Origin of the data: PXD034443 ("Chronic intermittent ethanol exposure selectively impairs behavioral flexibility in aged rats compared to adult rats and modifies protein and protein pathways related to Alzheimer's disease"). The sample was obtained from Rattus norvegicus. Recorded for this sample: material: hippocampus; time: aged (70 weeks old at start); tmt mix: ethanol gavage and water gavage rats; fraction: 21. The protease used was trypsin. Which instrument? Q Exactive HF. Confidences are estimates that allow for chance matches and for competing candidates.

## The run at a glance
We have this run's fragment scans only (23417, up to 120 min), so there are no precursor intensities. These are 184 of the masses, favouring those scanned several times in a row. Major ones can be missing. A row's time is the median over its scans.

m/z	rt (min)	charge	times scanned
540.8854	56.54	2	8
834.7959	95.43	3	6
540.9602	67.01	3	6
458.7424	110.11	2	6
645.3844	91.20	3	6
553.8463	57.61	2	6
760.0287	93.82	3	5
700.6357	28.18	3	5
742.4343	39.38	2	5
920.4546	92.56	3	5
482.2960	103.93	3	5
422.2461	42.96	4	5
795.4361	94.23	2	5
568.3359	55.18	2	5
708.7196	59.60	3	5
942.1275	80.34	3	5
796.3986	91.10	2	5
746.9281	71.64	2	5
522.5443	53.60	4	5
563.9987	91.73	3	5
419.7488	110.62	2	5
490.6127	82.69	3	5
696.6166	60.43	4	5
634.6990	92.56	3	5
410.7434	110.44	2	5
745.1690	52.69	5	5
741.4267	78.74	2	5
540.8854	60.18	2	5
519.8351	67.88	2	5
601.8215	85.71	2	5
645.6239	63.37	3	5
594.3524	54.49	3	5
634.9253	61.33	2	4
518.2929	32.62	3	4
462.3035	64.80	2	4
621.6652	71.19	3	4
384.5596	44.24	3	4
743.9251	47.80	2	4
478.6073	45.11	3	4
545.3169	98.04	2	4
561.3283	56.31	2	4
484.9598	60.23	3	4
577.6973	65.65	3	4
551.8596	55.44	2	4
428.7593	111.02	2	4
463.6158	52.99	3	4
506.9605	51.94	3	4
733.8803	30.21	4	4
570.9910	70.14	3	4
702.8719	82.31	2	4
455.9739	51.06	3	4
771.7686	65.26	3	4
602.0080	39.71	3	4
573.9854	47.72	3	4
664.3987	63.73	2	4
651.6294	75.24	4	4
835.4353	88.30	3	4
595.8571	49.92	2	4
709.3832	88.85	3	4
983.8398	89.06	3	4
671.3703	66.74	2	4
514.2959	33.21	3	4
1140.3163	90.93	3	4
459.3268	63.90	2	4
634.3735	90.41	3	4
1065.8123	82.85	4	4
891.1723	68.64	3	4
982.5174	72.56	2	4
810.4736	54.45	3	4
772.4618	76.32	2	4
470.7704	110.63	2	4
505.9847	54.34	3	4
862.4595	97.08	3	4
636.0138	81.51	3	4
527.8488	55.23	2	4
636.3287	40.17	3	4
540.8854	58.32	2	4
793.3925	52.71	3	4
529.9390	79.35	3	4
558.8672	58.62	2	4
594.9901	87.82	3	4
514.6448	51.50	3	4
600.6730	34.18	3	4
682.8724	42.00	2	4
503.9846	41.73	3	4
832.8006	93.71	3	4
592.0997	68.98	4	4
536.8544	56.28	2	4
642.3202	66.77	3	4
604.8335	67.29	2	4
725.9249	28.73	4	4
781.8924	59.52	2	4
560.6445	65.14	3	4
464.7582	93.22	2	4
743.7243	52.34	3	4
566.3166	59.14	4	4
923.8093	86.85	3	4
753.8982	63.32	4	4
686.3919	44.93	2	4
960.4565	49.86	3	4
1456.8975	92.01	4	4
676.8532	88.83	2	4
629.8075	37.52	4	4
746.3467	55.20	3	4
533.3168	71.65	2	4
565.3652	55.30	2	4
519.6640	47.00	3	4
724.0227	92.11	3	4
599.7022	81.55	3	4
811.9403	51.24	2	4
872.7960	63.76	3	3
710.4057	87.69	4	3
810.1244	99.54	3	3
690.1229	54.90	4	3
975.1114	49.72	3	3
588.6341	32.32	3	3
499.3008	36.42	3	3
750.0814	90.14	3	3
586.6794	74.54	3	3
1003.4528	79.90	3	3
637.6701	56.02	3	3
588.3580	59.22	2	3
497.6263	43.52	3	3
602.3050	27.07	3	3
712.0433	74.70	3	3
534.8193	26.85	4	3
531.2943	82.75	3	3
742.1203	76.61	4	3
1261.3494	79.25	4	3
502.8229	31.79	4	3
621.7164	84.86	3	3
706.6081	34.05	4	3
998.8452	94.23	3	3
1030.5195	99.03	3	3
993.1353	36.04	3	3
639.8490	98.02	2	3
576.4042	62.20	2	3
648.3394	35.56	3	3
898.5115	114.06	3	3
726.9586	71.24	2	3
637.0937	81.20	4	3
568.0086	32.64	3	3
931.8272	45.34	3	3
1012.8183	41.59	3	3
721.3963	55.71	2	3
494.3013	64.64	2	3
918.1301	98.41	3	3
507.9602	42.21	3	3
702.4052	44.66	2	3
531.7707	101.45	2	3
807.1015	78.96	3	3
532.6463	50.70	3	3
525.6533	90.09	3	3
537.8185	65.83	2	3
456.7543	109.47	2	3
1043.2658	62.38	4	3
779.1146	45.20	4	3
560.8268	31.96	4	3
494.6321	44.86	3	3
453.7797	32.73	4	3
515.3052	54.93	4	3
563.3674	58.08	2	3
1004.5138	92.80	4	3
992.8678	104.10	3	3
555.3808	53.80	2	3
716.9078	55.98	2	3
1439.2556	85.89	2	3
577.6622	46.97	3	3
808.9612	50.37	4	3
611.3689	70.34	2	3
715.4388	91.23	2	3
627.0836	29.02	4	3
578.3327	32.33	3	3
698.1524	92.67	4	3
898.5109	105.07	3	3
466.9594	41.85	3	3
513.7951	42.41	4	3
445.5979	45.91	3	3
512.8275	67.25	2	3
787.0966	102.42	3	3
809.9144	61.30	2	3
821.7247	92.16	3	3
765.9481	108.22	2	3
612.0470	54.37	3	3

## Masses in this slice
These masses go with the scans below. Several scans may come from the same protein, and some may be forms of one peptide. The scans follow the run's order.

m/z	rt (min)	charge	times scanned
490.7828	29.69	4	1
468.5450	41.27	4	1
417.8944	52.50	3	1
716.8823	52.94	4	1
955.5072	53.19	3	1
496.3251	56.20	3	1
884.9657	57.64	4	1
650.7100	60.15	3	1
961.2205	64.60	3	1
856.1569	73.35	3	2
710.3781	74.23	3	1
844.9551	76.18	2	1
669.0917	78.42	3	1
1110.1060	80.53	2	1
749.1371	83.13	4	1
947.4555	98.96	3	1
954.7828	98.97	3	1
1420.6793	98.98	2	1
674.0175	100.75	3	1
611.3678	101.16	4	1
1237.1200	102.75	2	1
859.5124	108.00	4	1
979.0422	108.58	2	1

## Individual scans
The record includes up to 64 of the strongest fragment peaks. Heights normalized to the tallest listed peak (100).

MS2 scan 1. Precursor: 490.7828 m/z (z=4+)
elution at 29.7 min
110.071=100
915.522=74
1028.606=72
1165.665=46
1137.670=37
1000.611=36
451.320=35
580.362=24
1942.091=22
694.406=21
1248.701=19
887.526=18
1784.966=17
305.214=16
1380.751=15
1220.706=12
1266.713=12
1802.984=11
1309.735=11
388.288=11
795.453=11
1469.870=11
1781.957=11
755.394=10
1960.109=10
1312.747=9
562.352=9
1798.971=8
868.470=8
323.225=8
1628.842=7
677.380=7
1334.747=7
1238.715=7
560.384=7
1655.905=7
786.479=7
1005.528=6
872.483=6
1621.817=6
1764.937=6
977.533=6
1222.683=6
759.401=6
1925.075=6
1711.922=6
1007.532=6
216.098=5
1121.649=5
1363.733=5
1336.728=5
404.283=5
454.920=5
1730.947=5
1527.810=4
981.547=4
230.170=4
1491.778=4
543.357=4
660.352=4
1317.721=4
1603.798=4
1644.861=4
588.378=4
Peak annotations: 451.320 -> y1 +K[TMTpro] | 580.362 -> y2 +E | 694.406 -> y3 +N | 795.453 -> y4 +T | 404.283 -> b1 +[TMTpro]-V | 560.384 -> b2 +R | 786.479 -> b4 +PE | 915.522 -> b5 +E | 1028.606 -> b6 +I | 1165.665 -> b7 +H | 1266.713 -> b8 +T | 1380.751 -> b9 +N | 562.352 -> y2-H2O | 677.380 -> y3-NH3 | 543.357 -> b2-NH3 | 1248.701 -> b8-H2O | 1363.733 -> b9-NH3 | 1491.778 -> b10-H2O | 887.526 -> a5 | 1000.611 -> a6 | 1137.670 -> a7 | 1238.715 -> a8 | 1960.109 -> precursor | 216.098 -> int(TN) | 110.071 -> Imm-H | 305.214 -> cleaved tag
Best candidate: [TMTpro]-VRPEEIHTNEK[TMTpro]
P(correct): 0.99
From: Myotubularin-related protein 12 (Mtmr12, Q5FVM6)

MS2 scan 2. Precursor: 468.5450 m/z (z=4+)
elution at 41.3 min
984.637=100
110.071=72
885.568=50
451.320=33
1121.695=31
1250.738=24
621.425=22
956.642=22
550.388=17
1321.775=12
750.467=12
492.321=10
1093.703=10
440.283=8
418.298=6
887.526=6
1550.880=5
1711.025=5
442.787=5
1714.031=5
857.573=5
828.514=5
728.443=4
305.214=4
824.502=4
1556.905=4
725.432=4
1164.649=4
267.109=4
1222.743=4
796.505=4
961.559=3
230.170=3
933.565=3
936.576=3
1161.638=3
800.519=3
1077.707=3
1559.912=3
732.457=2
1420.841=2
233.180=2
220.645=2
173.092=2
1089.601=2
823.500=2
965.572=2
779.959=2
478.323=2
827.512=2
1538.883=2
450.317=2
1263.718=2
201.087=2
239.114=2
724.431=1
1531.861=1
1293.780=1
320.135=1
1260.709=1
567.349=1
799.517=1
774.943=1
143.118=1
Peak annotations: 451.320 -> y1 +K[TMTpro] | 550.388 -> y2 +V | 621.425 -> y3 +A | 750.467 -> y4 +E | 1121.695 -> b7 | 1250.738 -> b8 +E | 1321.775 -> b9 +A | 1420.841 -> b10 +V | 732.457 -> y4-H2O | 725.432 -> y10-H2O 2+ | 1093.703 -> a7 | 1222.743 -> a8 | 1293.780 -> a9 | 305.214 -> cleaved tag
Best candidate: [TMTpro]-VVLRVEVEAVK[TMTpro] + a sodium ion in place of a proton (+21.982 Da) (site open)
P(correct): 0.40
From: SRC kinase signaling inhibitor 1 (Srcin1, Q9QXY2), if the peptide is right

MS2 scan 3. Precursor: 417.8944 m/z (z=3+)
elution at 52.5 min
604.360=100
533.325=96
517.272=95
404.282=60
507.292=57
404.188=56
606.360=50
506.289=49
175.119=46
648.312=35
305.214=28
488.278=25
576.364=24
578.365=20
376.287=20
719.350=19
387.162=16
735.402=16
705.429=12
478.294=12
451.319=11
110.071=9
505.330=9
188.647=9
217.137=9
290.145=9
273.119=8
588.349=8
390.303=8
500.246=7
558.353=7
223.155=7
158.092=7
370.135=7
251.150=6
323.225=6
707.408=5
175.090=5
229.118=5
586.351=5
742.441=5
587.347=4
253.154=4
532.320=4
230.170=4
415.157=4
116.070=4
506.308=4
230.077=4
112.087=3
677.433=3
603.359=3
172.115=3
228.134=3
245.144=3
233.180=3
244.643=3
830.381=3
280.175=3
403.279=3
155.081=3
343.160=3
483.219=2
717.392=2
Peak annotations: 175.119 -> y1 +R | 290.145 -> y2 +D | 404.188 -> y3 +N | 517.272 -> y4 +L | 648.312 -> y5 +M | 719.350 -> y6 +A | 404.282 -> b1 +[TMTpro]-V | 533.325 -> b2 +E | 604.360 -> b3 +A | 735.402 -> b4 +M | 158.092 -> y1-NH3 | 273.119 -> y2-NH3 | 387.162 -> y3-NH3 | 500.246 -> y4-NH3 | 830.381 -> y7-H2O | 586.351 -> b3-H2O | 717.392 -> b4-H2O | 376.287 -> a1 | 505.330 -> a2 | 576.364 -> a3 | 707.408 -> a4 | 228.134 -> int(LN) | 230.077 -> int(ND) | 343.160 -> int(LND) | 112.087 -> Imm-R-NH3 | 305.214 -> cleaved tag
Best candidate: [TMTpro]-VEAMLNDR
P(correct): 0.99
From: Amyloid beta precursor like protein 2 (Aplp2, P15943) (or a close relative)

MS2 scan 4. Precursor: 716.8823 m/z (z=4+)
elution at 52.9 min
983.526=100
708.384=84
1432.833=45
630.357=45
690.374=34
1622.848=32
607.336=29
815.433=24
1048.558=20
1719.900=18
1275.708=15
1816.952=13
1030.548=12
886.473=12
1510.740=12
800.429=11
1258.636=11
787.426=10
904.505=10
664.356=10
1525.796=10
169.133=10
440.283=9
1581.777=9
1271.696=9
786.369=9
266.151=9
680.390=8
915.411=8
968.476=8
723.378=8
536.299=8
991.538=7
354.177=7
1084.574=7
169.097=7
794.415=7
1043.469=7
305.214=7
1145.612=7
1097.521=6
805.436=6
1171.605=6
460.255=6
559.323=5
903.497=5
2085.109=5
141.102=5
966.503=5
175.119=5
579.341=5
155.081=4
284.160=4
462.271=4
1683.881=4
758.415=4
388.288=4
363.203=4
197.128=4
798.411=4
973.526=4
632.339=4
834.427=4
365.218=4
Peak annotations: 175.119 -> y1 +R | 630.357 -> y6 | 758.415 -> y7 +Q | 815.433 -> y8 +G | 886.473 -> y9 +A | 983.526 -> y10 +P | 1084.574 -> y11 +T | 1171.605 -> y12 +S | 1258.636 -> y13 +S | 1525.796 -> y16 +PAV | 1622.848 -> y17 +P | 1719.900 -> y18 +P | 1816.952 -> y19 +P | 1030.548 -> y22 2+ +VSG | 536.299 -> b3 +[TMTpro]-SSG | 607.336 -> b4 +A | 708.384 -> b5 +T | 805.436 -> b6 +P | 904.505 -> b7 +V | 991.538 -> b8 +S | 1048.558 -> b9 +G | 1145.612 -> b10 +P | 798.411 -> y8-NH3 | 966.503 -> y10-NH3 | 690.374 -> b5-H2O | 787.426 -> b6-H2O | 973.526 -> b8-H2O | 579.341 -> a4 | 680.390 -> a5 | 141.102 -> int(PA-CO) | 155.081 -> int(GP) | 169.097 -> int(PA) | 169.133 -> int(PV-CO) | 197.128 -> int(PV) | 266.151 -> int(PPA) | 284.160 -> int(PVS) | 354.177 -> int(PAGQ) | 363.203 -> int(PPPA) | 365.218 -> int(PPAV) | 460.255 -> int(PPPPA) | 462.271 -> int(PPPAV) | 559.323 -> int(PPPPAV) | 305.214 -> cleaved tag
Best candidate: [TMTpro]-SSGATPVSGPPPPAVSSTPAGQPTAVSR
P(correct): 0.99
From: SRC kinase signaling inhibitor 1 (Srcin1, Q9QXY2)

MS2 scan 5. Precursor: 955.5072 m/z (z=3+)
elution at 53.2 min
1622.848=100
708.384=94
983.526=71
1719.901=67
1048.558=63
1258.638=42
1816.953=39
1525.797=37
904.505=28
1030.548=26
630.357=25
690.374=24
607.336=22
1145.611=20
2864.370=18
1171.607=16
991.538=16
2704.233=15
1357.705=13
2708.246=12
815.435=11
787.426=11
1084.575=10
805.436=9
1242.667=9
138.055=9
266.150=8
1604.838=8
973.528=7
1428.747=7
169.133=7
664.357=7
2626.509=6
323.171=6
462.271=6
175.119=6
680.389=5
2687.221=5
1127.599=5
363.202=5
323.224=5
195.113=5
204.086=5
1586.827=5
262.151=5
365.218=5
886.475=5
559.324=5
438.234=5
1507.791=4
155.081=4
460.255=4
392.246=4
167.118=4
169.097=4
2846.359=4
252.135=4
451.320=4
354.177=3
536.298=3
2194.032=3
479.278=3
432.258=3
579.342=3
The same neutral mass as scan 4, at another charge and at about the same time. Recurring here: that scan's y11, y12, y13, y16, y17, y18, y19 and y22 2+.
Peak annotations: 175.119 -> y1 +R | 262.151 -> y2 +S | 432.258 -> y4 +AV | 630.357 -> y6 +PT | 815.435 -> y8 +GQ | 886.475 -> y9 +A | 983.526 -> y10 +P | 1084.575 -> y11 +T | 1171.607 -> y12 +S | 1258.638 -> y13 +S | 1357.705 -> y14 +V | 1428.747 -> y15 +A | 1525.797 -> y16 +P | 1622.848 -> y17 +P | 1719.901 -> y18 +P | 1816.953 -> y19 +P | 1030.548 -> y22 2+ +VSG | 392.246 -> b1 +[TMTpro]-S | 479.278 -> b2 +S | 536.298 -> b3 +G | 607.336 -> b4 +A | 708.384 -> b5 +T | 805.436 -> b6 +P | 904.505 -> b7 +V | 991.538 -> b8 +S | 1048.558 -> b9 +G | 1145.611 -> b10 +P | 1242.667 -> b11 +P | 1604.838 -> y17-H2O | 690.374 -> b5-H2O | 787.426 -> b6-H2O | 973.528 -> b8-H2O | 1127.599 -> b10-H2O | 579.342 -> a4 | 680.389 -> a5 | 155.081 -> int(GP) | 167.118 -> int(PP-CO) | 169.097 -> int(PA) | 195.113 -> int(PP) | 252.135 -> int(GPP) | 266.150 -> int(PPA) | 354.177 -> int(PAGQ) | 363.202 -> int(PPPA) | 365.218 -> int(PPAV) | 438.234 -> int(PVSGP) | 460.255 -> int(PPPPA) | 462.271 -> int(PPPAV) | 559.324 -> int(PPPPAV)
Best candidate: [TMTpro]-SSGATPVSGPPPPAVSSTPAGQPTAVSR
P(correct): 0.99
From: SRC kinase signaling inhibitor 1 (Srcin1, Q9QXY2)

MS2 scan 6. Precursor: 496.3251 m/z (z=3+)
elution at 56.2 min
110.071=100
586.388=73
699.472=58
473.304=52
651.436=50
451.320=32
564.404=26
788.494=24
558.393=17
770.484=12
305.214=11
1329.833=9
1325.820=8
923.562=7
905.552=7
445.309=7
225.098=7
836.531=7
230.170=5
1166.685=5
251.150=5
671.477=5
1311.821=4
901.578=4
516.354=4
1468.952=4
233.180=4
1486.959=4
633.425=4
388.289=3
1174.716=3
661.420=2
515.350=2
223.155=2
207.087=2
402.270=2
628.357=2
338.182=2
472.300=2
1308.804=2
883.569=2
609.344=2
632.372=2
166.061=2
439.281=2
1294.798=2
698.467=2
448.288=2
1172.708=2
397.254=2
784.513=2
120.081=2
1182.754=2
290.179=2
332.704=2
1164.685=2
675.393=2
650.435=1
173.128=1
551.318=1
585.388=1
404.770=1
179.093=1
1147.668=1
Peak annotations: 451.320 -> y1 +K[TMTpro] | 564.404 -> y2 +L | 651.436 -> y3 +S | 788.494 -> y4 +H | 901.578 -> y5 +L | 402.270 -> b1 +[TMTpro]-P | 473.304 -> b2 +A | 586.388 -> b3 +I | 699.472 -> b4 +L | 836.531 -> b5 +H | 923.562 -> b6 +S | 633.425 -> y3-H2O | 770.484 -> y4-H2O | 883.569 -> y5-H2O | 905.552 -> b6-H2O | 445.309 -> a2 | 558.393 -> a3 | 671.477 -> a4 | 1486.959 -> precursor | 207.087 -> int(HS-H2O) | 223.155 -> int(LH-CO) | 225.098 -> int(HS) | 251.150 -> int(LH) | 338.182 -> int(LHS) | 110.071 -> Imm-H | 305.214 -> cleaved tag
Best candidate: [TMTpro]-PAILHSLK[TMTpro]
P(correct): 0.99
From: Syntaxin binding protein 5L (Stxbp5l, D3ZU84)

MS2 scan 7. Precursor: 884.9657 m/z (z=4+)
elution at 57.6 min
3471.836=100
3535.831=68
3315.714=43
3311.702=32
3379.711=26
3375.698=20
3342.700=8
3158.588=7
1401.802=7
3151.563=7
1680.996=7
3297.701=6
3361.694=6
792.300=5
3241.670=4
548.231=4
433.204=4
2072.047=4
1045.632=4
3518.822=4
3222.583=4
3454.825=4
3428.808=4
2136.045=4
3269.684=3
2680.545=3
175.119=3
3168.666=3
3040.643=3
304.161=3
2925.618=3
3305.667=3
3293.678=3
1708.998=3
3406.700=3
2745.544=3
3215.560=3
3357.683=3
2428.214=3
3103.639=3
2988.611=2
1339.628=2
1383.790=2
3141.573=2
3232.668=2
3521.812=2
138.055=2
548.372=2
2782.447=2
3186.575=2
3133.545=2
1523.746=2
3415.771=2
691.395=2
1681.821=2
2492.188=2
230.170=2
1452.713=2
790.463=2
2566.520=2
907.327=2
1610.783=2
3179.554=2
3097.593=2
Peak annotations: 175.119 -> y1 +R | 304.161 -> y2 +E | 433.204 -> y3 +E | 548.231 -> y4 +D | 792.300 -> y6 +ED | 907.327 -> y7 +D | 1339.628 -> y8 +K[TMTpro] | 1452.713 -> y9 +I | 1523.746 -> y10 +A | 1610.783 -> y11 +S | 1681.821 -> y12 +A | 2136.045 -> y16 | 691.395 -> b4 | 790.463 -> b5 +V | 1045.632 -> b7 +VR | 1401.802 -> b11 | 1708.998 -> b14 +PPI | 2745.544 -> b21 | 2072.047 -> y16-CH4SO | 2428.214 -> y20-CH4SO | 2782.447 -> y23-CH4SO | 3097.593 -> y26-CH4SO | 1383.790 -> b11-H2O | 2566.520 -> b20-CH4SO | 2925.618 -> b23-CH4SO | 3040.643 -> b24-CH4SO | 1680.996 -> a14
Best candidate: [TMTpro]-AVSEVVRPASTPPIM[Oxidation]ASAIK[TMTpro]DEDDEER
P(correct): 0.90
From: SRC kinase signaling inhibitor 1 (Srcin1, Q9QXY2)

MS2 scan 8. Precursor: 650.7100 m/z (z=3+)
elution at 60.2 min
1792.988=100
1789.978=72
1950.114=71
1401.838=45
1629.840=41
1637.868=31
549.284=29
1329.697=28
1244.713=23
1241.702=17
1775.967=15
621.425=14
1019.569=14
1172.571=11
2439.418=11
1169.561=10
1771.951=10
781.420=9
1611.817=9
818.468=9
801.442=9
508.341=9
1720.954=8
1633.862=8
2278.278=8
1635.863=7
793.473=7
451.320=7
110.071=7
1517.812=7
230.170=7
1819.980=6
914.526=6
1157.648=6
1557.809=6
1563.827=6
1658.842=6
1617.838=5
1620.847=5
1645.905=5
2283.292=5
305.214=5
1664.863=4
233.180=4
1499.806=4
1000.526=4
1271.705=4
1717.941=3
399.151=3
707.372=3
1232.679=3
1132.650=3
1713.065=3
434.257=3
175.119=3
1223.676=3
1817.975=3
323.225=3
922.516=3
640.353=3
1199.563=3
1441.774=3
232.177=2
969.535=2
Peak annotations: 451.320 -> y1 +K[TMTpro] | 508.341 -> y2 +G | 621.425 -> y3 +L | 793.473 -> y5 +GD | 922.516 -> y6 +E | 1019.569 -> y7 +P | 1132.650 -> y8 +L | 1401.838 -> y10 +LR | 434.257 -> b1 +[TMTpro]-E | 549.284 -> b2 +D | 818.468 -> b4 +LR | 1157.648 -> b7 +LPE | 1329.697 -> b9 +GD | 1499.806 -> b11 +LG | 801.442 -> b4-NH3 | 914.526 -> b5-NH3 | 1950.114 -> precursor | 399.151 -> int(PEGD) | 305.214 -> cleaved tag
Best candidate: [TMTpro]-EDLRLPEGDLGK[TMTpro]
P(correct): 0.99
From: Eukaryotic translation initiation factor 5A-1 (Eif5a, Q3T1J1)

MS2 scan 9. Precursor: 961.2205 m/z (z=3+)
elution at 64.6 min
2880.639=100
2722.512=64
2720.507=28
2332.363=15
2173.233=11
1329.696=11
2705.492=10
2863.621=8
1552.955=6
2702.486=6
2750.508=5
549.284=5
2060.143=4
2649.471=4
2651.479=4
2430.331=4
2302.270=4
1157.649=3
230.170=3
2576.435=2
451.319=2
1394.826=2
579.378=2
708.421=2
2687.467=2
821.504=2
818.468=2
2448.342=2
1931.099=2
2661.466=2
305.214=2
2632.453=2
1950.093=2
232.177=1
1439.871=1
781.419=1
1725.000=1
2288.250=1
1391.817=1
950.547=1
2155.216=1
Against scan 8, this peptide measures about 931.53 Da heavier. Shared peaks include that scan's b2, b4, b7, b9 and y1. Moved by the same mass: that scan's y2 to 1439.871 (y7 here), y3 to 1552.955 (y8 here), y5 to 1725.000 (y10 here).
Peak annotations: 451.319 -> y1 +K[TMTpro] | 579.378 -> y2 +Q | 708.421 -> y3 +E | 821.504 -> y4 +I | 950.547 -> y5 +E | 1439.871 -> y7 +GK[TMTpro] | 1552.955 -> y8 +L | 1725.000 -> y10 +GD | 549.284 -> b2 +[TMTpro]-ED | 818.468 -> b4 +LR | 1157.649 -> b7 +LPE | 1329.696 -> b9 +GD | 305.214 -> cleaved tag
Best candidate: [TMTpro]-EDLRLPEGDLGK[TMTpro]EIEQK[TMTpro]
P(correct): 0.90
From: Eukaryotic translation initiation factor 5A-1 (Eif5a, Q3T1J1)

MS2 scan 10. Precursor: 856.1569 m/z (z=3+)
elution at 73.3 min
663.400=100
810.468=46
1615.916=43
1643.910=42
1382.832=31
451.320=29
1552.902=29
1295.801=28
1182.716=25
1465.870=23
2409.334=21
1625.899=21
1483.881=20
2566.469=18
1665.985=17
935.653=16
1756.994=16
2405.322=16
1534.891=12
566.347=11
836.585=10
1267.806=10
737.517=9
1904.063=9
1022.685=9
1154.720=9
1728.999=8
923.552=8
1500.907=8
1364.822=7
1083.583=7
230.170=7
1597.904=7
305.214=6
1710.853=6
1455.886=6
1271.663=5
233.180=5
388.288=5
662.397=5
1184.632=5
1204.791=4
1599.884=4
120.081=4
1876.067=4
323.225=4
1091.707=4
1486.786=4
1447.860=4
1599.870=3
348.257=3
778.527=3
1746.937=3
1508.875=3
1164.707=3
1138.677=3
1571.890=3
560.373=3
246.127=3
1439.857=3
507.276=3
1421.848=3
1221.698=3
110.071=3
Peak annotations: 451.320 -> y1 +K[TMTpro] | 566.347 -> y2 +D | 663.400 -> y3 +P | 810.468 -> y4 +F | 923.552 -> y5 +I | 1083.583 -> y6 +C[Carbamidomethyl] | 1184.632 -> y7 +T | 1271.663 -> y8 +S | 737.517 -> b1 +[TMTpro]-K[TMTpro] | 836.585 -> b2 +V | 935.653 -> b3 +V | 1022.685 -> b4 +S | 1182.716 -> b5 +C[Carbamidomethyl] | 1295.801 -> b6 +L | 1382.832 -> b7 +S | 1483.881 -> b8 +T | 1643.910 -> b9 +C[Carbamidomethyl] | 1756.994 -> b10 +I | 1904.063 -> b11 +F | 1164.707 -> b5-H2O | 1364.822 -> b7-H2O | 1465.870 -> b8-H2O | 1625.899 -> b9-H2O | 1154.720 -> a5 | 1267.806 -> a6 | 1455.886 -> a8 | 1615.916 -> a9 | 1728.999 -> a10 | 1876.067 -> a11 | 2566.469 -> precursor | 120.081 -> Imm-F | 305.214 -> cleaved tag
Best candidate: [TMTpro]-K[TMTpro]VVSC[Carbamidomethyl]LSTC[Carbamidomethyl]IFPDK[TMTpro]
P(correct): 0.99
From: GDP-L-fucose synthase (Gfus, G3V762)

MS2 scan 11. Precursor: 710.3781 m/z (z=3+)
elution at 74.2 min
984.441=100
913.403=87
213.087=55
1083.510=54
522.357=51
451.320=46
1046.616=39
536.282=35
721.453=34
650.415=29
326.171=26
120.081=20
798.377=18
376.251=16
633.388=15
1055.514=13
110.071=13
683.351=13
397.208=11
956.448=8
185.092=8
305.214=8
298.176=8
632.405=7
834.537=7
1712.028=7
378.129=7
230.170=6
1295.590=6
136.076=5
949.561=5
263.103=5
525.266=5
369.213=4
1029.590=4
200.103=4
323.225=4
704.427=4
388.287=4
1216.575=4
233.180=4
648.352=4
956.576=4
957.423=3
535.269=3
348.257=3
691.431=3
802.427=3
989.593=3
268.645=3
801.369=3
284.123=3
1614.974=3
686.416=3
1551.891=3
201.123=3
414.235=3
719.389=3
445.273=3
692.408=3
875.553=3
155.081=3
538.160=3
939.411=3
Peak annotations: 451.320 -> y1 +K[TMTpro] | 522.357 -> y2 +A | 650.415 -> y3 +Q | 721.453 -> y4 +A | 834.537 -> y5 +I | 949.561 -> y6 +D | 1046.616 -> y7 +P | 376.251 -> b1 +[TMTpro]-A | 536.282 -> b2 +C[Carbamidomethyl] | 683.351 -> b3 +F | 798.377 -> b4 +D | 913.403 -> b5 +D | 984.441 -> b6 +A | 1083.510 -> b7 +V | 1295.590 -> b9 +PD | 632.405 -> y3-H2O | 633.388 -> y3-NH3 | 704.427 -> y4-NH3 | 1029.590 -> y7-NH3 | 348.257 -> a1 | 956.448 -> a6 | 1055.514 -> a7 | 185.092 -> int(PD-CO) | 200.103 -> int(AQ) | 213.087 -> int(PD) | 263.103 -> int(FD) | 326.171 -> int(PDI) | 378.129 -> int(FDD) | 397.208 -> int(PDIA) | 525.266 -> int(PDIAQ) | 538.160 -> int(C[Carbamidomethyl]FDD) | 120.081 -> Imm-F | 305.214 -> cleaved tag
Best candidate: [TMTpro]-AC[Carbamidomethyl]FDDAVPDIAQAK[TMTpro]
P(correct): 0.99
From: Kelch domain containing 4 (Klhdc4, D3ZU48)

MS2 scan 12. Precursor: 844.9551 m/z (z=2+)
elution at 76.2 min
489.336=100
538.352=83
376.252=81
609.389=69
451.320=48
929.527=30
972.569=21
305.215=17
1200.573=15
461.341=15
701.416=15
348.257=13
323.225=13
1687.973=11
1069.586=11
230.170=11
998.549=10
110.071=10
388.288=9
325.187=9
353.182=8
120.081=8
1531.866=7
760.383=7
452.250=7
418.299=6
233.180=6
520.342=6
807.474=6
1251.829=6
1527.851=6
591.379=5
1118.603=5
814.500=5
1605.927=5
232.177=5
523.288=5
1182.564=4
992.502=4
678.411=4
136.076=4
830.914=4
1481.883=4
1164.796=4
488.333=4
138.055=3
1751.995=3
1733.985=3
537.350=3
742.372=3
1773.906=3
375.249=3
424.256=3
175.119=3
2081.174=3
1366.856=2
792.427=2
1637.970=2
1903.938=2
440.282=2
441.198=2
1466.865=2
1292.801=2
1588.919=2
Peak annotations: 451.320 -> y1 +K[TMTpro] | 538.352 -> y2 +S | 609.389 -> y3 +A | 760.383 -> y4 +C[Trioxidation] | 1200.573 -> y8 | 376.252 -> b1 +[TMTpro]-A | 489.336 -> b2 +I | 701.416 -> b4 +PD | 814.500 -> b5 +L | 929.527 -> b6 +D | 520.342 -> y2-H2O | 591.379 -> y3-H2O | 742.372 -> y4-H2O | 1182.564 -> y8-H2O | 348.257 -> a1 | 461.341 -> a2 | 441.198 -> int(PDLD) | 305.215 -> cleaved tag
Best candidate: [TMTpro]-AIPDLDC[Trioxidation]ASK[TMTpro]
P(correct): 0.90
From: SRC kinase signaling inhibitor 1 (Srcin1, Q9QXY2)

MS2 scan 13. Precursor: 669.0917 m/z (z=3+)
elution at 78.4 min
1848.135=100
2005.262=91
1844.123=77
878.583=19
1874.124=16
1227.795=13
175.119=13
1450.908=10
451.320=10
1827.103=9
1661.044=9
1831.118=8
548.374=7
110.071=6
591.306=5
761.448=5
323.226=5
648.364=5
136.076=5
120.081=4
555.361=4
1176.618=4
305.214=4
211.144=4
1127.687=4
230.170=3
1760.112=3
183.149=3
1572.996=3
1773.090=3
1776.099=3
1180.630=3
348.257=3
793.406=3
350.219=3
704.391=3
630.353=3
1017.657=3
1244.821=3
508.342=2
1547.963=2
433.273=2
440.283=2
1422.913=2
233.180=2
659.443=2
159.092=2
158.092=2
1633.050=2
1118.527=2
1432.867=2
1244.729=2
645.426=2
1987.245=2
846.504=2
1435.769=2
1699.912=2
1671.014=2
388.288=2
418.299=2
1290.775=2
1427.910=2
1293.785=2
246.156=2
Peak annotations: 175.119 -> y1 +R | 246.156 -> y2 +A | 555.361 -> y5 +PLV | 878.583 -> y8 +PII | 1244.821 -> y11 +PLR | 1572.996 -> y14 +QSL | 433.273 -> b1 +[TMTpro]-Q | 648.364 -> b3 +QS | 761.448 -> b4 +L | 1127.687 -> b7 +PLR | 1450.908 -> b10 +PII | 1547.963 -> b11 +P | 1661.044 -> b12 +L | 1760.112 -> b13 +V | 158.092 -> y1-NH3 | 1017.657 -> y9-NH3 | 1227.795 -> y11-NH3 | 1427.910 -> y13-NH3 | 630.353 -> b3-H2O | 1422.913 -> a10 | 1633.050 -> a12 | 2005.262 -> precursor | 305.214 -> cleaved tag
Best candidate: [TMTpro]-QQSLPLRPIIPLVAR
P(correct): 0.99
From: TBC domain-containing protein (Tbc1d22b, A6JJV3)

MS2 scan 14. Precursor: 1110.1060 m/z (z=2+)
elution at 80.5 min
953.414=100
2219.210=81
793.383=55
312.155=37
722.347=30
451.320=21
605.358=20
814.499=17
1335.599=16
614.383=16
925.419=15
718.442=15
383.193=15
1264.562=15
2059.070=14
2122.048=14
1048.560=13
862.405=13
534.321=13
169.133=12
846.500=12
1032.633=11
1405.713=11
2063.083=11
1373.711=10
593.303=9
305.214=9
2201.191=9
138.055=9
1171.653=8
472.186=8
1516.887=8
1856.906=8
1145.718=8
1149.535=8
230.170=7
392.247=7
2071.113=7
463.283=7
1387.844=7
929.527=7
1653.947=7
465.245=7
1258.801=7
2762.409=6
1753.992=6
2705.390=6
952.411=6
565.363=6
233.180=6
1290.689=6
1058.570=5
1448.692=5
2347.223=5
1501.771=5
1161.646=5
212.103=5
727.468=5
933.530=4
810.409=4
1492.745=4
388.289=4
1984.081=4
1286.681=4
Peak annotations: 451.320 -> y1 +K[TMTpro] | 614.383 -> y2 +Y | 727.468 -> y3 +L | 814.499 -> y4 +S | 929.527 -> y5 +D | 1058.570 -> y6 +E | 1171.653 -> y7 +L | 1286.681 -> y8 +D | 1373.711 -> y9 +S | 1501.771 -> y10 +Q | 392.247 -> b1 +[TMTpro]-S | 463.283 -> b2 +A | 534.321 -> b3 +A | 605.358 -> b4 +A | 718.442 -> b5 +L | 846.500 -> b6 +Q | 933.530 -> b7 +S | 1048.560 -> b8 +D | 1161.646 -> b9 +L | 1290.689 -> b10 +E | 1405.713 -> b11 +D | 1492.745 -> b12 +S | 2219.210 -> precursor | 305.214 -> cleaved tag
Best candidate: [TMTpro]-SAAALQSDLEDSLYK[TMTpro]
P(correct): 0.99
From: SRC kinase signaling inhibitor 1 (Srcin1, Q9QXY2)

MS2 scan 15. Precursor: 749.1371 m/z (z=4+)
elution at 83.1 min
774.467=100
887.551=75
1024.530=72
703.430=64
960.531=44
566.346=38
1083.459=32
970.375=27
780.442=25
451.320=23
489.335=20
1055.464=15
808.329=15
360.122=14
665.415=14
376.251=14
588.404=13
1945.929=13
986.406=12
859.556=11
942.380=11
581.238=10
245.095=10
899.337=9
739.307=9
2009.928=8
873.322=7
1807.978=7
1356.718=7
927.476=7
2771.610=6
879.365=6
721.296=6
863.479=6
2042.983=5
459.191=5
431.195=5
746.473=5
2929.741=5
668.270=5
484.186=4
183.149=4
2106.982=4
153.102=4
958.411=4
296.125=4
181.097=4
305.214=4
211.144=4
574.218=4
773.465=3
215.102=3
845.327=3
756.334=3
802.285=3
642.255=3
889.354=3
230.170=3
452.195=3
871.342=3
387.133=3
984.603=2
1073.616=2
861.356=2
Peak annotations: 451.320 -> y1 +K[TMTpro] | 566.346 -> y2 +D | 665.415 -> y3 +V | 780.442 -> y4 +D | 927.476 -> y5 +M[Oxidation] | 1024.530 -> y6 +P | 2009.928 -> y15 | 2106.982 -> y16 +P | 376.251 -> b1 +[TMTpro]-A | 489.335 -> b2 +I | 588.404 -> b3 +V | 703.430 -> b4 +D | 774.467 -> b5 +A | 887.551 -> b6 +L | 984.603 -> b7 +P | 863.479 -> y5-CH4SO | 960.531 -> y6-CH4SO | 1073.616 -> y7-CH4SO | 1945.929 -> y15-CH4SO | 2042.983 -> y16-CH4SO | 746.473 -> a5 | 859.556 -> a6 | 183.149 -> int(LP-CO) | 211.144 -> int(LP) | 215.102 -> int(VD) | 245.095 -> int(PM[Oxidation]) | 360.122 -> int(PM[Oxidation]D) | 387.133 -> int(PC[Carbamidomethyl]E) | 452.195 -> int(PPPC[Carbamidomethyl]) | 459.191 -> int(PM[Oxidation]DV) | 484.186 -> int(PPC[Carbamidomethyl]E) | 574.218 -> int(PM[Oxidation]DVD) | 581.238 -> int(PPPC[Carbamidomethyl]E) | 642.255 -> int(PPC[Carbamidomethyl]ESA) | 668.270 -> int(PPPC[Carbamidomethyl]ES) | 305.214 -> cleaved tag
Best candidate: [TMTpro]-AIVDALPPPC[Carbamidomethyl]ESAC[Carbamidomethyl]ALPM[Oxidation]DVDK[TMTpro]
P(correct): 0.99
From: inorganic diphosphatase (Ppa1, Q499R7)

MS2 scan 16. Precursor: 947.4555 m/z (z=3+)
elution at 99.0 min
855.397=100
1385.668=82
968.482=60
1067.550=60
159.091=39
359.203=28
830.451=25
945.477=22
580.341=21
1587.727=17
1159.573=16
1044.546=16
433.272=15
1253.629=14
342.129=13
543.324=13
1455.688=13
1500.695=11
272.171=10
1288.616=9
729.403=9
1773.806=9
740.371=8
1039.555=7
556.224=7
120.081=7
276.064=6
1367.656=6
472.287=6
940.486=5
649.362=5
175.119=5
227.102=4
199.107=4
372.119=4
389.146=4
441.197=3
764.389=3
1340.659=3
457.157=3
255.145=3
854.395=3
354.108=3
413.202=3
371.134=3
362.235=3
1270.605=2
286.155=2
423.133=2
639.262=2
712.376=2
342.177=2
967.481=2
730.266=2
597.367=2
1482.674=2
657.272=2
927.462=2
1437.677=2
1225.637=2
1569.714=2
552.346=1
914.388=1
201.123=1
Peak annotations: 175.119 -> y1 +R | 272.171 -> y2 +P | 359.203 -> y3 +S | 472.287 -> y4 +I | 543.324 -> y5 +A | 729.403 -> y6 +W | 830.451 -> y7 +T | 945.477 -> y8 +D | 1044.546 -> y9 +V | 1159.573 -> y10 +D | 1288.616 -> y11 +E | 1385.668 -> y12 +P | 1500.695 -> y13 +D | 1587.727 -> y14 +S | 1773.806 -> y15 +W | 362.235 -> b1 +[TMTpro]-G | 433.272 -> b2 +A | 580.341 -> b3 +F | 740.371 -> b4 +C[Carbamidomethyl] | 855.397 -> b5 +D | 968.482 -> b6 +L | 1067.550 -> b7 +V | 1253.629 -> b8 +W | 1340.659 -> b9 +S | 1455.688 -> b10 +D | 255.145 -> y2-NH3 | 342.177 -> y3-NH3 | 712.376 -> y6-NH3 | 927.462 -> y8-H2O | 1270.605 -> y11-H2O | 1367.656 -> y12-H2O | 1482.674 -> y13-H2O | 1569.714 -> y14-H2O | 1437.677 -> b10-H2O | 552.346 -> a3 | 940.486 -> a6 | 1039.555 -> a7 | 1225.637 -> a8 | 199.107 -> int(PE-CO) | 201.123 -> int(IS) | 227.102 -> int(PE) | 276.064 -> int(C[Carbamidomethyl]D) | 286.155 -> int(VW) | 342.129 -> int(DPE) | 389.146 -> int(C[Carbamidomethyl]DL) | 423.133 -> int(FC[Carbamidomethyl]D) | 441.197 -> int(PEDV) | 457.157 -> int(DPED) | 556.224 -> int(PEDVD) | 657.272 -> int(PEDVDT) | 120.081 -> Imm-F | 159.091 -> Imm-W
Best candidate: [TMTpro]-GAFC[Carbamidomethyl]DLVWSDPEDVDTWAISPR
P(correct): 0.99
From: Serine/threonine-protein phosphatase 6 catalytic subunit (Ppp6c, Q64620)

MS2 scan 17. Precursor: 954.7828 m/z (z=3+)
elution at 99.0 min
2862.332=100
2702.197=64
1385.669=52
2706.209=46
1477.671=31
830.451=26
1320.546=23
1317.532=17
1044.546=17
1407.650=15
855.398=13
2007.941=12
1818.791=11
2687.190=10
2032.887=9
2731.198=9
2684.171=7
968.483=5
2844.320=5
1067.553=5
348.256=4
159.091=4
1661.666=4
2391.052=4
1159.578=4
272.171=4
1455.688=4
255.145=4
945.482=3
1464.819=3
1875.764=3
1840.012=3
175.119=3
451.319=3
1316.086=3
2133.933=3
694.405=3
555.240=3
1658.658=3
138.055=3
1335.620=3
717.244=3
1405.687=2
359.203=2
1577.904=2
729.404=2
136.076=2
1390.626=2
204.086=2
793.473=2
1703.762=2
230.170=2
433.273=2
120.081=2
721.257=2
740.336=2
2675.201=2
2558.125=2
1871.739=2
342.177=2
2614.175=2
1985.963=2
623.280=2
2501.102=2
Against scan 16, this peptide measures about 21.98 Da heavier. Recurring here: scan 16's y2, y3, y6, y7, y8, y9, y10 and y12. Shifted by that mass: scan 16's b10 to 1477.671.
Peak annotations: 175.119 -> y1 +R | 272.171 -> y2 +P | 359.203 -> y3 +S | 729.404 -> y6 +WAI | 830.451 -> y7 +T | 945.482 -> y8 +D | 1044.546 -> y9 +V | 1159.578 -> y10 +D | 1385.669 -> y12 +PE | 2007.941 -> y17 | 2501.102 -> y21 | 433.273 -> b2 +[TMTpro]-GA | 855.398 -> b5 +FC[Carbamidomethyl]D | 968.483 -> b6 +L | 1067.553 -> b7 +V | 1477.671 -> b10 +WSD[Cation:Na] | 1703.762 -> b12 +PE | 1818.791 -> b13 +D | 2032.887 -> b15 +VD | 2133.933 -> b16 +T | 2391.052 -> b18 +WA | 255.145 -> y2-NH3 | 342.177 -> y3-NH3 | 2862.332 -> precursor | 120.081 -> Imm-F | 159.091 -> Imm-W
Best candidate: [TMTpro]-GAFC[Carbamidomethyl]DLVWSDPEDVDTWAISPR plus a sodium ion in place of a proton (+21.982 Da), site not determined
P(correct): 0.90
From: Serine/threonine-protein phosphatase 6 catalytic subunit (Ppp6c, Q64620)

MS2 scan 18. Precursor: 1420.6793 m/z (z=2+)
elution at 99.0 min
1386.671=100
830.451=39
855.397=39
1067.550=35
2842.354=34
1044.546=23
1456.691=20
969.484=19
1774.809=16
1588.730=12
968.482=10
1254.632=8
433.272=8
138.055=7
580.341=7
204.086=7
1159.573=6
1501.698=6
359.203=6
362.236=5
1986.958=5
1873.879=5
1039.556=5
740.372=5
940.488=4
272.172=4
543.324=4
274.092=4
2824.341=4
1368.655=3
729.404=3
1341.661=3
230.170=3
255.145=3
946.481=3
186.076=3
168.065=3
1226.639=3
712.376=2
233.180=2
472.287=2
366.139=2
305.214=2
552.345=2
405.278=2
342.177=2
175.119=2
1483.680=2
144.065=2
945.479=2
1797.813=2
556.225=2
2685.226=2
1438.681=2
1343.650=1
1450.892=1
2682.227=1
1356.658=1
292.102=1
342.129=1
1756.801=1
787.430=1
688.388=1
The same neutral mass as scan 16, in a different charge state and at about the same time. Shared peaks include that scan's y3, y4, y5, y6, y7, y8, y9 and y10.
Peak annotations: 175.119 -> y1 +R | 272.172 -> y2 +P | 359.203 -> y3 +S | 472.287 -> y4 +I | 543.324 -> y5 +A | 729.404 -> y6 +W | 830.451 -> y7 +T | 945.479 -> y8 +D | 1044.546 -> y9 +V | 1159.573 -> y10 +D | 362.236 -> b1 +[TMTpro]-G | 433.272 -> b2 +A | 580.341 -> b3 +F | 740.372 -> b4 +C[Carbamidomethyl] | 855.397 -> b5 +D | 968.482 -> b6 +L | 1067.550 -> b7 +V | 255.145 -> y2-NH3 | 342.177 -> y3-NH3 | 712.376 -> y6-NH3 | 1483.680 -> y13-NH3 | 405.278 -> a2 | 552.345 -> a3 | 940.488 -> a6 | 1039.556 -> a7 | 342.129 -> int(DPE) | 556.225 -> int(PEDVD) | 305.214 -> cleaved tag
Best candidate: [TMTpro]-GAFC[Carbamidomethyl]DLVWSDPEDVDTWAISPR
P(correct): 0.99
From: Serine/threonine-protein phosphatase 6 catalytic subunit (Ppp6c, Q64620)

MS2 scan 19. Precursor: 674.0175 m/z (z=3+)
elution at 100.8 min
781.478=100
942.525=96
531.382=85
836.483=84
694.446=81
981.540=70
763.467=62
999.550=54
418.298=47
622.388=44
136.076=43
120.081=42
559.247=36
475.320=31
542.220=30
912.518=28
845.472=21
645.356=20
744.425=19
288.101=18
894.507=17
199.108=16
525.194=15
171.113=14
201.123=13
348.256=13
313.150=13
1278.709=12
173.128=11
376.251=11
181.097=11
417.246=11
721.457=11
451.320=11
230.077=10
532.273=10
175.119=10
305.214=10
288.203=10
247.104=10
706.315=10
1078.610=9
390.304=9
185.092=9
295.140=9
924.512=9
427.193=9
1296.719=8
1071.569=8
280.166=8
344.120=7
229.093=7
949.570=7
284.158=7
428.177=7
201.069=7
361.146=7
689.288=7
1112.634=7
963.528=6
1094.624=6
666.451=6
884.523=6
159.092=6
Peak annotations: 247.104 -> y2 +NN | 361.146 -> y3 +N | 559.247 -> y5 +PT | 706.315 -> y6 +F | 418.298 -> b1 +[TMTpro]-L | 531.382 -> b2 +I | 694.446 -> b3 +Y | 781.478 -> b4 +S | 912.518 -> b5 +M | 999.550 -> b6 +S | 1112.634 -> b7 +L | 229.093 -> y2-H2O | 230.077 -> y2-NH3 | 344.120 -> y3-NH3 | 542.220 -> y5-NH3 | 689.288 -> y6-NH3 | 763.467 -> b4-H2O | 894.507 -> b5-H2O | 981.540 -> b6-H2O | 1094.624 -> b7-H2O | 1296.719 -> b9-H2O | 390.304 -> a1 | 666.451 -> a3 | 884.523 -> a5 | 171.113 -> int(PT-CO) | 173.128 -> int(SL-CO) | 181.097 -> int(PT-H2O) | 199.108 -> int(PT) | 201.123 -> int(SL) | 295.140 -> int(PTN-H2O) | 313.150 -> int(PTN) | 427.193 -> int(PTNN) | 120.081 -> Imm-F | 136.076 -> Imm-Y | 305.214 -> cleaved tag
Best candidate: [TMTpro]-LIYSMSLTTFPTNNN
P(correct): 0.99
From: NADH-ubiquinone oxidoreductase chain 2 (ND2, Q5UAJ8)

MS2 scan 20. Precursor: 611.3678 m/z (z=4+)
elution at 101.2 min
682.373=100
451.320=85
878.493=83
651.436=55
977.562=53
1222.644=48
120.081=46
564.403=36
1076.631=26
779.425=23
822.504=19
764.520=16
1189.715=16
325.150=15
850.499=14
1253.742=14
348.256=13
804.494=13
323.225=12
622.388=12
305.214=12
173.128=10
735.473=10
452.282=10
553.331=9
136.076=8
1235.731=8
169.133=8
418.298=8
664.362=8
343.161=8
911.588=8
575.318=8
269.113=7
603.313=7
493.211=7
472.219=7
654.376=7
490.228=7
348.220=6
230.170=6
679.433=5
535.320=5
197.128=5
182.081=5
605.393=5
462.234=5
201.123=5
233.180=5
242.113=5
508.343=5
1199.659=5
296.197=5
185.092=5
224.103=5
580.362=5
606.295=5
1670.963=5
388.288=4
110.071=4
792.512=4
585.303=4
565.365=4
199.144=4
Peak annotations: 451.320 -> y1 +K[TMTpro] | 564.403 -> y2 +L | 651.436 -> y3 +S | 764.520 -> y4 +L | 911.588 -> y5 +F | 1253.742 -> y9 | 452.282 -> b1 +[TMTpro]-F | 553.331 -> b2 +T | 682.373 -> b3 +E | 779.425 -> b4 +P | 878.493 -> b5 +V | 977.562 -> b6 +V | 1076.631 -> b7 +V | 1189.715 -> b8 +L | 1235.731 -> y9-H2O | 535.320 -> b2-H2O | 664.362 -> b3-H2O | 654.376 -> a3 | 850.499 -> a5 | 169.133 -> int(PV-CO) | 173.128 -> int(LS-CO) | 185.092 -> int(PS) | 197.128 -> int(PV) | 199.144 -> int(VV) | 201.123 -> int(LS) | 224.103 -> int(PSG-H2O) | 242.113 -> int(PSG) | 296.197 -> int(PVV) | 343.161 -> int(PSGT) | 490.228 -> int(PSGTF) | 603.313 -> int(PSGTFL) | 120.081 -> Imm-F | 305.214 -> cleaved tag
Best candidate: [TMTpro]-FTEPVVVLPSGTFLSLK[TMTpro]
P(correct): 0.99
From: Syntaxin binding protein 5L (Stxbp5l, D3ZU84)

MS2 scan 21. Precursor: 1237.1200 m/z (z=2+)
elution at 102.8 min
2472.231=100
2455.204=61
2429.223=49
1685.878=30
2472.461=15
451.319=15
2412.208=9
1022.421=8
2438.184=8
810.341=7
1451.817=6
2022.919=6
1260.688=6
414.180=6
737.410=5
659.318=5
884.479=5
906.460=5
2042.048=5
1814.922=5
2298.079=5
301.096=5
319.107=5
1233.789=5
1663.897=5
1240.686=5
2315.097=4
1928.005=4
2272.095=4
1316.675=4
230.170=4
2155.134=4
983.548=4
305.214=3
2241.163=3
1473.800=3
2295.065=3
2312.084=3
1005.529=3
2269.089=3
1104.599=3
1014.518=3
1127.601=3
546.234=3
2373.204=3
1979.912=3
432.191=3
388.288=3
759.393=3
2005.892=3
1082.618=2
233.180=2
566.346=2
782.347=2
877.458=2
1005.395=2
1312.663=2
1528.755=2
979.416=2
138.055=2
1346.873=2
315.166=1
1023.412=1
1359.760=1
Peak annotations: none made
Best candidate: no reliable match

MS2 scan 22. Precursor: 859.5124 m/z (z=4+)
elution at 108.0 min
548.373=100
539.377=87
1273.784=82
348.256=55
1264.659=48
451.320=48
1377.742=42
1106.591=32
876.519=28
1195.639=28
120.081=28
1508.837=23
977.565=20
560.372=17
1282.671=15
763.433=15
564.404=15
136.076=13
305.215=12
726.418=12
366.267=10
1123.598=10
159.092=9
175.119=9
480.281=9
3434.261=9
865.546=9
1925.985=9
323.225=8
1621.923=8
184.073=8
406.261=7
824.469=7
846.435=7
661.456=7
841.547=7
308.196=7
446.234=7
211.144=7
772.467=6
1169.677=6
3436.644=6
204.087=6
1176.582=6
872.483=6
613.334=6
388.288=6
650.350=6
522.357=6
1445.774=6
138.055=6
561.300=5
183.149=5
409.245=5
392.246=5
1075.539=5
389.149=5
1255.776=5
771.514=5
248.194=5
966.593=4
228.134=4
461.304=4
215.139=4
Peak annotations: 451.320 -> y1 +K[TMTpro] | 548.373 -> y2 +P | 661.456 -> y3 +L | 865.546 -> y5 +GF | 966.593 -> y6 +T | 1273.784 -> y9 +PPL | 406.261 -> b1 +[TMTpro]-T | 650.350 -> b3 +PM[Oxidation] | 763.433 -> b4 +I | 876.519 -> b5 +L | 977.565 -> b6 +T | 1195.639 -> b8 +M[Oxidation]A | 1282.671 -> b9 +S | 1508.837 -> b11 +II | 1621.923 -> b12 +L | 1255.776 -> y9-H2O | 1106.591 -> b7-H2O | 1264.659 -> b9-H2O | 1377.742 -> b10-H2O | 183.149 -> int(LP-CO) | 211.144 -> int(LP) | 215.139 -> int(LT) | 228.134 -> int(LGG) | 308.196 -> int(LPP) | 409.245 -> int(PPLT) | 613.334 -> int(PPLTGF) | 120.081 -> Imm-F | 305.215 -> cleaved tag
Best candidate: [TMTpro]-TPM[Oxidation]ILTM[Oxidation]ASIILLSLGGLPPLTGFLPK[TMTpro]
P(correct): 0.99
From: NADH-ubiquinone oxidoreductase chain 2 (ND2, Q5UAJ8)

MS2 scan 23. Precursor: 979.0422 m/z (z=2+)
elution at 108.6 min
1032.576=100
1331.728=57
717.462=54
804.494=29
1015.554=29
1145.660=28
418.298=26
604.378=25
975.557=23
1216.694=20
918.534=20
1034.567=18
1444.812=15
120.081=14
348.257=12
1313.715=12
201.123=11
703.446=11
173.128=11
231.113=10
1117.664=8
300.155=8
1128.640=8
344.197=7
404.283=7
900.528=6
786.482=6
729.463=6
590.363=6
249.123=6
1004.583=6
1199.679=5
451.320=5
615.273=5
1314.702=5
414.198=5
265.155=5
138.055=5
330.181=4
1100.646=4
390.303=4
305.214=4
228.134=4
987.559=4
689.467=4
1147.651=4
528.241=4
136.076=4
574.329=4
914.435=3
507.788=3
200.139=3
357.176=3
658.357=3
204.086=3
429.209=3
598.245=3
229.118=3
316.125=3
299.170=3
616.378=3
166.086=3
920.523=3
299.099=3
Peak annotations: 166.086 -> y1 +F | 265.155 -> y2 +V | 418.298 -> b1 +[TMTpro]-I | 604.378 -> b2 +W | 717.462 -> b3 +I | 804.494 -> b4 +S | 918.534 -> b5 +N | 975.557 -> b6 +G | 1032.576 -> b7 +G | 1145.660 -> b8 +L | 1216.694 -> b9 +A | 1331.728 -> b10 +D | 1444.812 -> b11 +I | 786.482 -> b4-H2O | 900.528 -> b5-H2O | 1015.554 -> b7-NH3 | 1128.640 -> b8-NH3 | 1199.679 -> b9-NH3 | 1313.715 -> b10-H2O | 1314.702 -> b10-NH3 | 390.303 -> a1 | 689.467 -> a3 | 1004.583 -> a7 | 1117.664 -> a8 | 173.128 -> int(IS-CO) | 201.123 -> int(IS) | 228.134 -> int(GGL) | 229.118 -> int(DI) | 231.113 -> int(FT-H2O) | 249.123 -> int(FT) | 299.170 -> int(GGLA) | 300.155 -> int(LAD) | 316.125 -> int(SNGG) | 357.176 -> int(GLAD) | 120.081 -> Imm-F | 305.214 -> cleaved tag
Best candidate: [TMTpro]-IWISNGGLADIFTVF
P(correct): 0.99
From: Very long-chain specific acyl-CoA dehydrogenase, mitochondrial (Acadvl, P45953)

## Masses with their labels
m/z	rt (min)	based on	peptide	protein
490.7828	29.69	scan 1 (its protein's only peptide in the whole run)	[TMTpro]-VRPEEIHTNEK[TMTpro]	Mtmr12 (rests on one peptide)
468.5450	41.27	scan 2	[TMTpro]-VVLRVEVEAVK[TMTpro] with a sodium ion in place of a proton (+21.982 Da); the site is not settled (only a guess)	Srcin1, if the peptide is right
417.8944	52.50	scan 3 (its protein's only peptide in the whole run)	[TMTpro]-VEAMLNDR	Aplp2 (or a close relative) (rests on one peptide)
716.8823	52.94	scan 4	[TMTpro]-SSGATPVSGPPPPAVSSTPAGQPTAVSR	Srcin1
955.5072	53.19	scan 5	[TMTpro]-SSGATPVSGPPPPAVSSTPAGQPTAVSR	Srcin1
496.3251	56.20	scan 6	[TMTpro]-PAILHSLK[TMTpro]	Stxbp5l
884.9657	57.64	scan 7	[TMTpro]-AVSEVVRPASTPPIM[Oxidation]ASAIK[TMTpro]DEDDEER	Srcin1
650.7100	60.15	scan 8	[TMTpro]-EDLRLPEGDLGK[TMTpro]	Eif5a
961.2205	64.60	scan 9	[TMTpro]-EDLRLPEGDLGK[TMTpro]EIEQK[TMTpro]	Eif5a
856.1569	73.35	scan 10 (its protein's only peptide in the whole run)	[TMTpro]-K[TMTpro]VVSC[Carbamidomethyl]LSTC[Carbamidomethyl]IFPDK[TMTpro]	Gfus (rests on one peptide)
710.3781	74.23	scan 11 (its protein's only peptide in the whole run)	[TMTpro]-AC[Carbamidomethyl]FDDAVPDIAQAK[TMTpro]	Klhdc4 (rests on one peptide)
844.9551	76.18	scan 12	[TMTpro]-AIPDLDC[Trioxidation]ASK[TMTpro]	Srcin1
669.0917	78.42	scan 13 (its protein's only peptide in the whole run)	[TMTpro]-QQSLPLRPIIPLVAR	Tbc1d22b (rests on one peptide)
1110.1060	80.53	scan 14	[TMTpro]-SAAALQSDLEDSLYK[TMTpro]	Srcin1
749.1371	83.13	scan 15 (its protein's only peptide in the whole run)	[TMTpro]-AIVDALPPPC[Carbamidomethyl]ESAC[Carbamidomethyl]ALPM[Oxidation]DVDK[TMTpro]	Ppa1 (rests on one peptide)
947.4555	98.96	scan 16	[TMTpro]-GAFC[Carbamidomethyl]DLVWSDPEDVDTWAISPR	Ppp6c
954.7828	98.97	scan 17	[TMTpro]-GAFC[Carbamidomethyl]DLVWSDPEDVDTWAISPR, carrying a sodium ion in place of a proton (+21.982 Da) at an undetermined site	Ppp6c
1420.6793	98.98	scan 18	[TMTpro]-GAFC[Carbamidomethyl]DLVWSDPEDVDTWAISPR	Ppp6c
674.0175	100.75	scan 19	[TMTpro]-LIYSMSLTTFPTNNN	ND2
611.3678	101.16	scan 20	[TMTpro]-FTEPVVVLPSGTFLSLK[TMTpro]	Stxbp5l
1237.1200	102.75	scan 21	unknown	-
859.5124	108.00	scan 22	[TMTpro]-TPM[Oxidation]ILTM[Oxidation]ASIILLSLGGLPPLTGFLPK[TMTpro]	ND2
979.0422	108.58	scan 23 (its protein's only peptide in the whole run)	[TMTpro]-IWISNGGLADIFTVF	Acadvl (rests on one peptide)

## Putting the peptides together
- Scans 4, 5, 7, 12 and 14: 4 peptides of SRC kinase signaling inhibitor 1 (Srcin1, Q9QXY2). These scans cover residues 474-488, 654-681, 978-987 and 1092-1118 of its 1197 residues. Scan 2 may belong here too.
- Scans 6 and 20: 2 peptides of Syntaxin binding protein 5L (Stxbp5l, D3ZU84). These scans cover residues 144-151 and 876-892 of its 1185 residues.
- Scans 8 and 9: 2 peptides of Eukaryotic translation initiation factor 5A-1 (Eif5a, Q3T1J1). These scans cover residues 110-126 of its 154 residues.
- Scans 19 and 22: 2 peptides of NADH-ubiquinone oxidoreductase chain 2 (ND2, Q5UAJ8). These scans cover residues 237-263 and 296-310 of its 345 residues.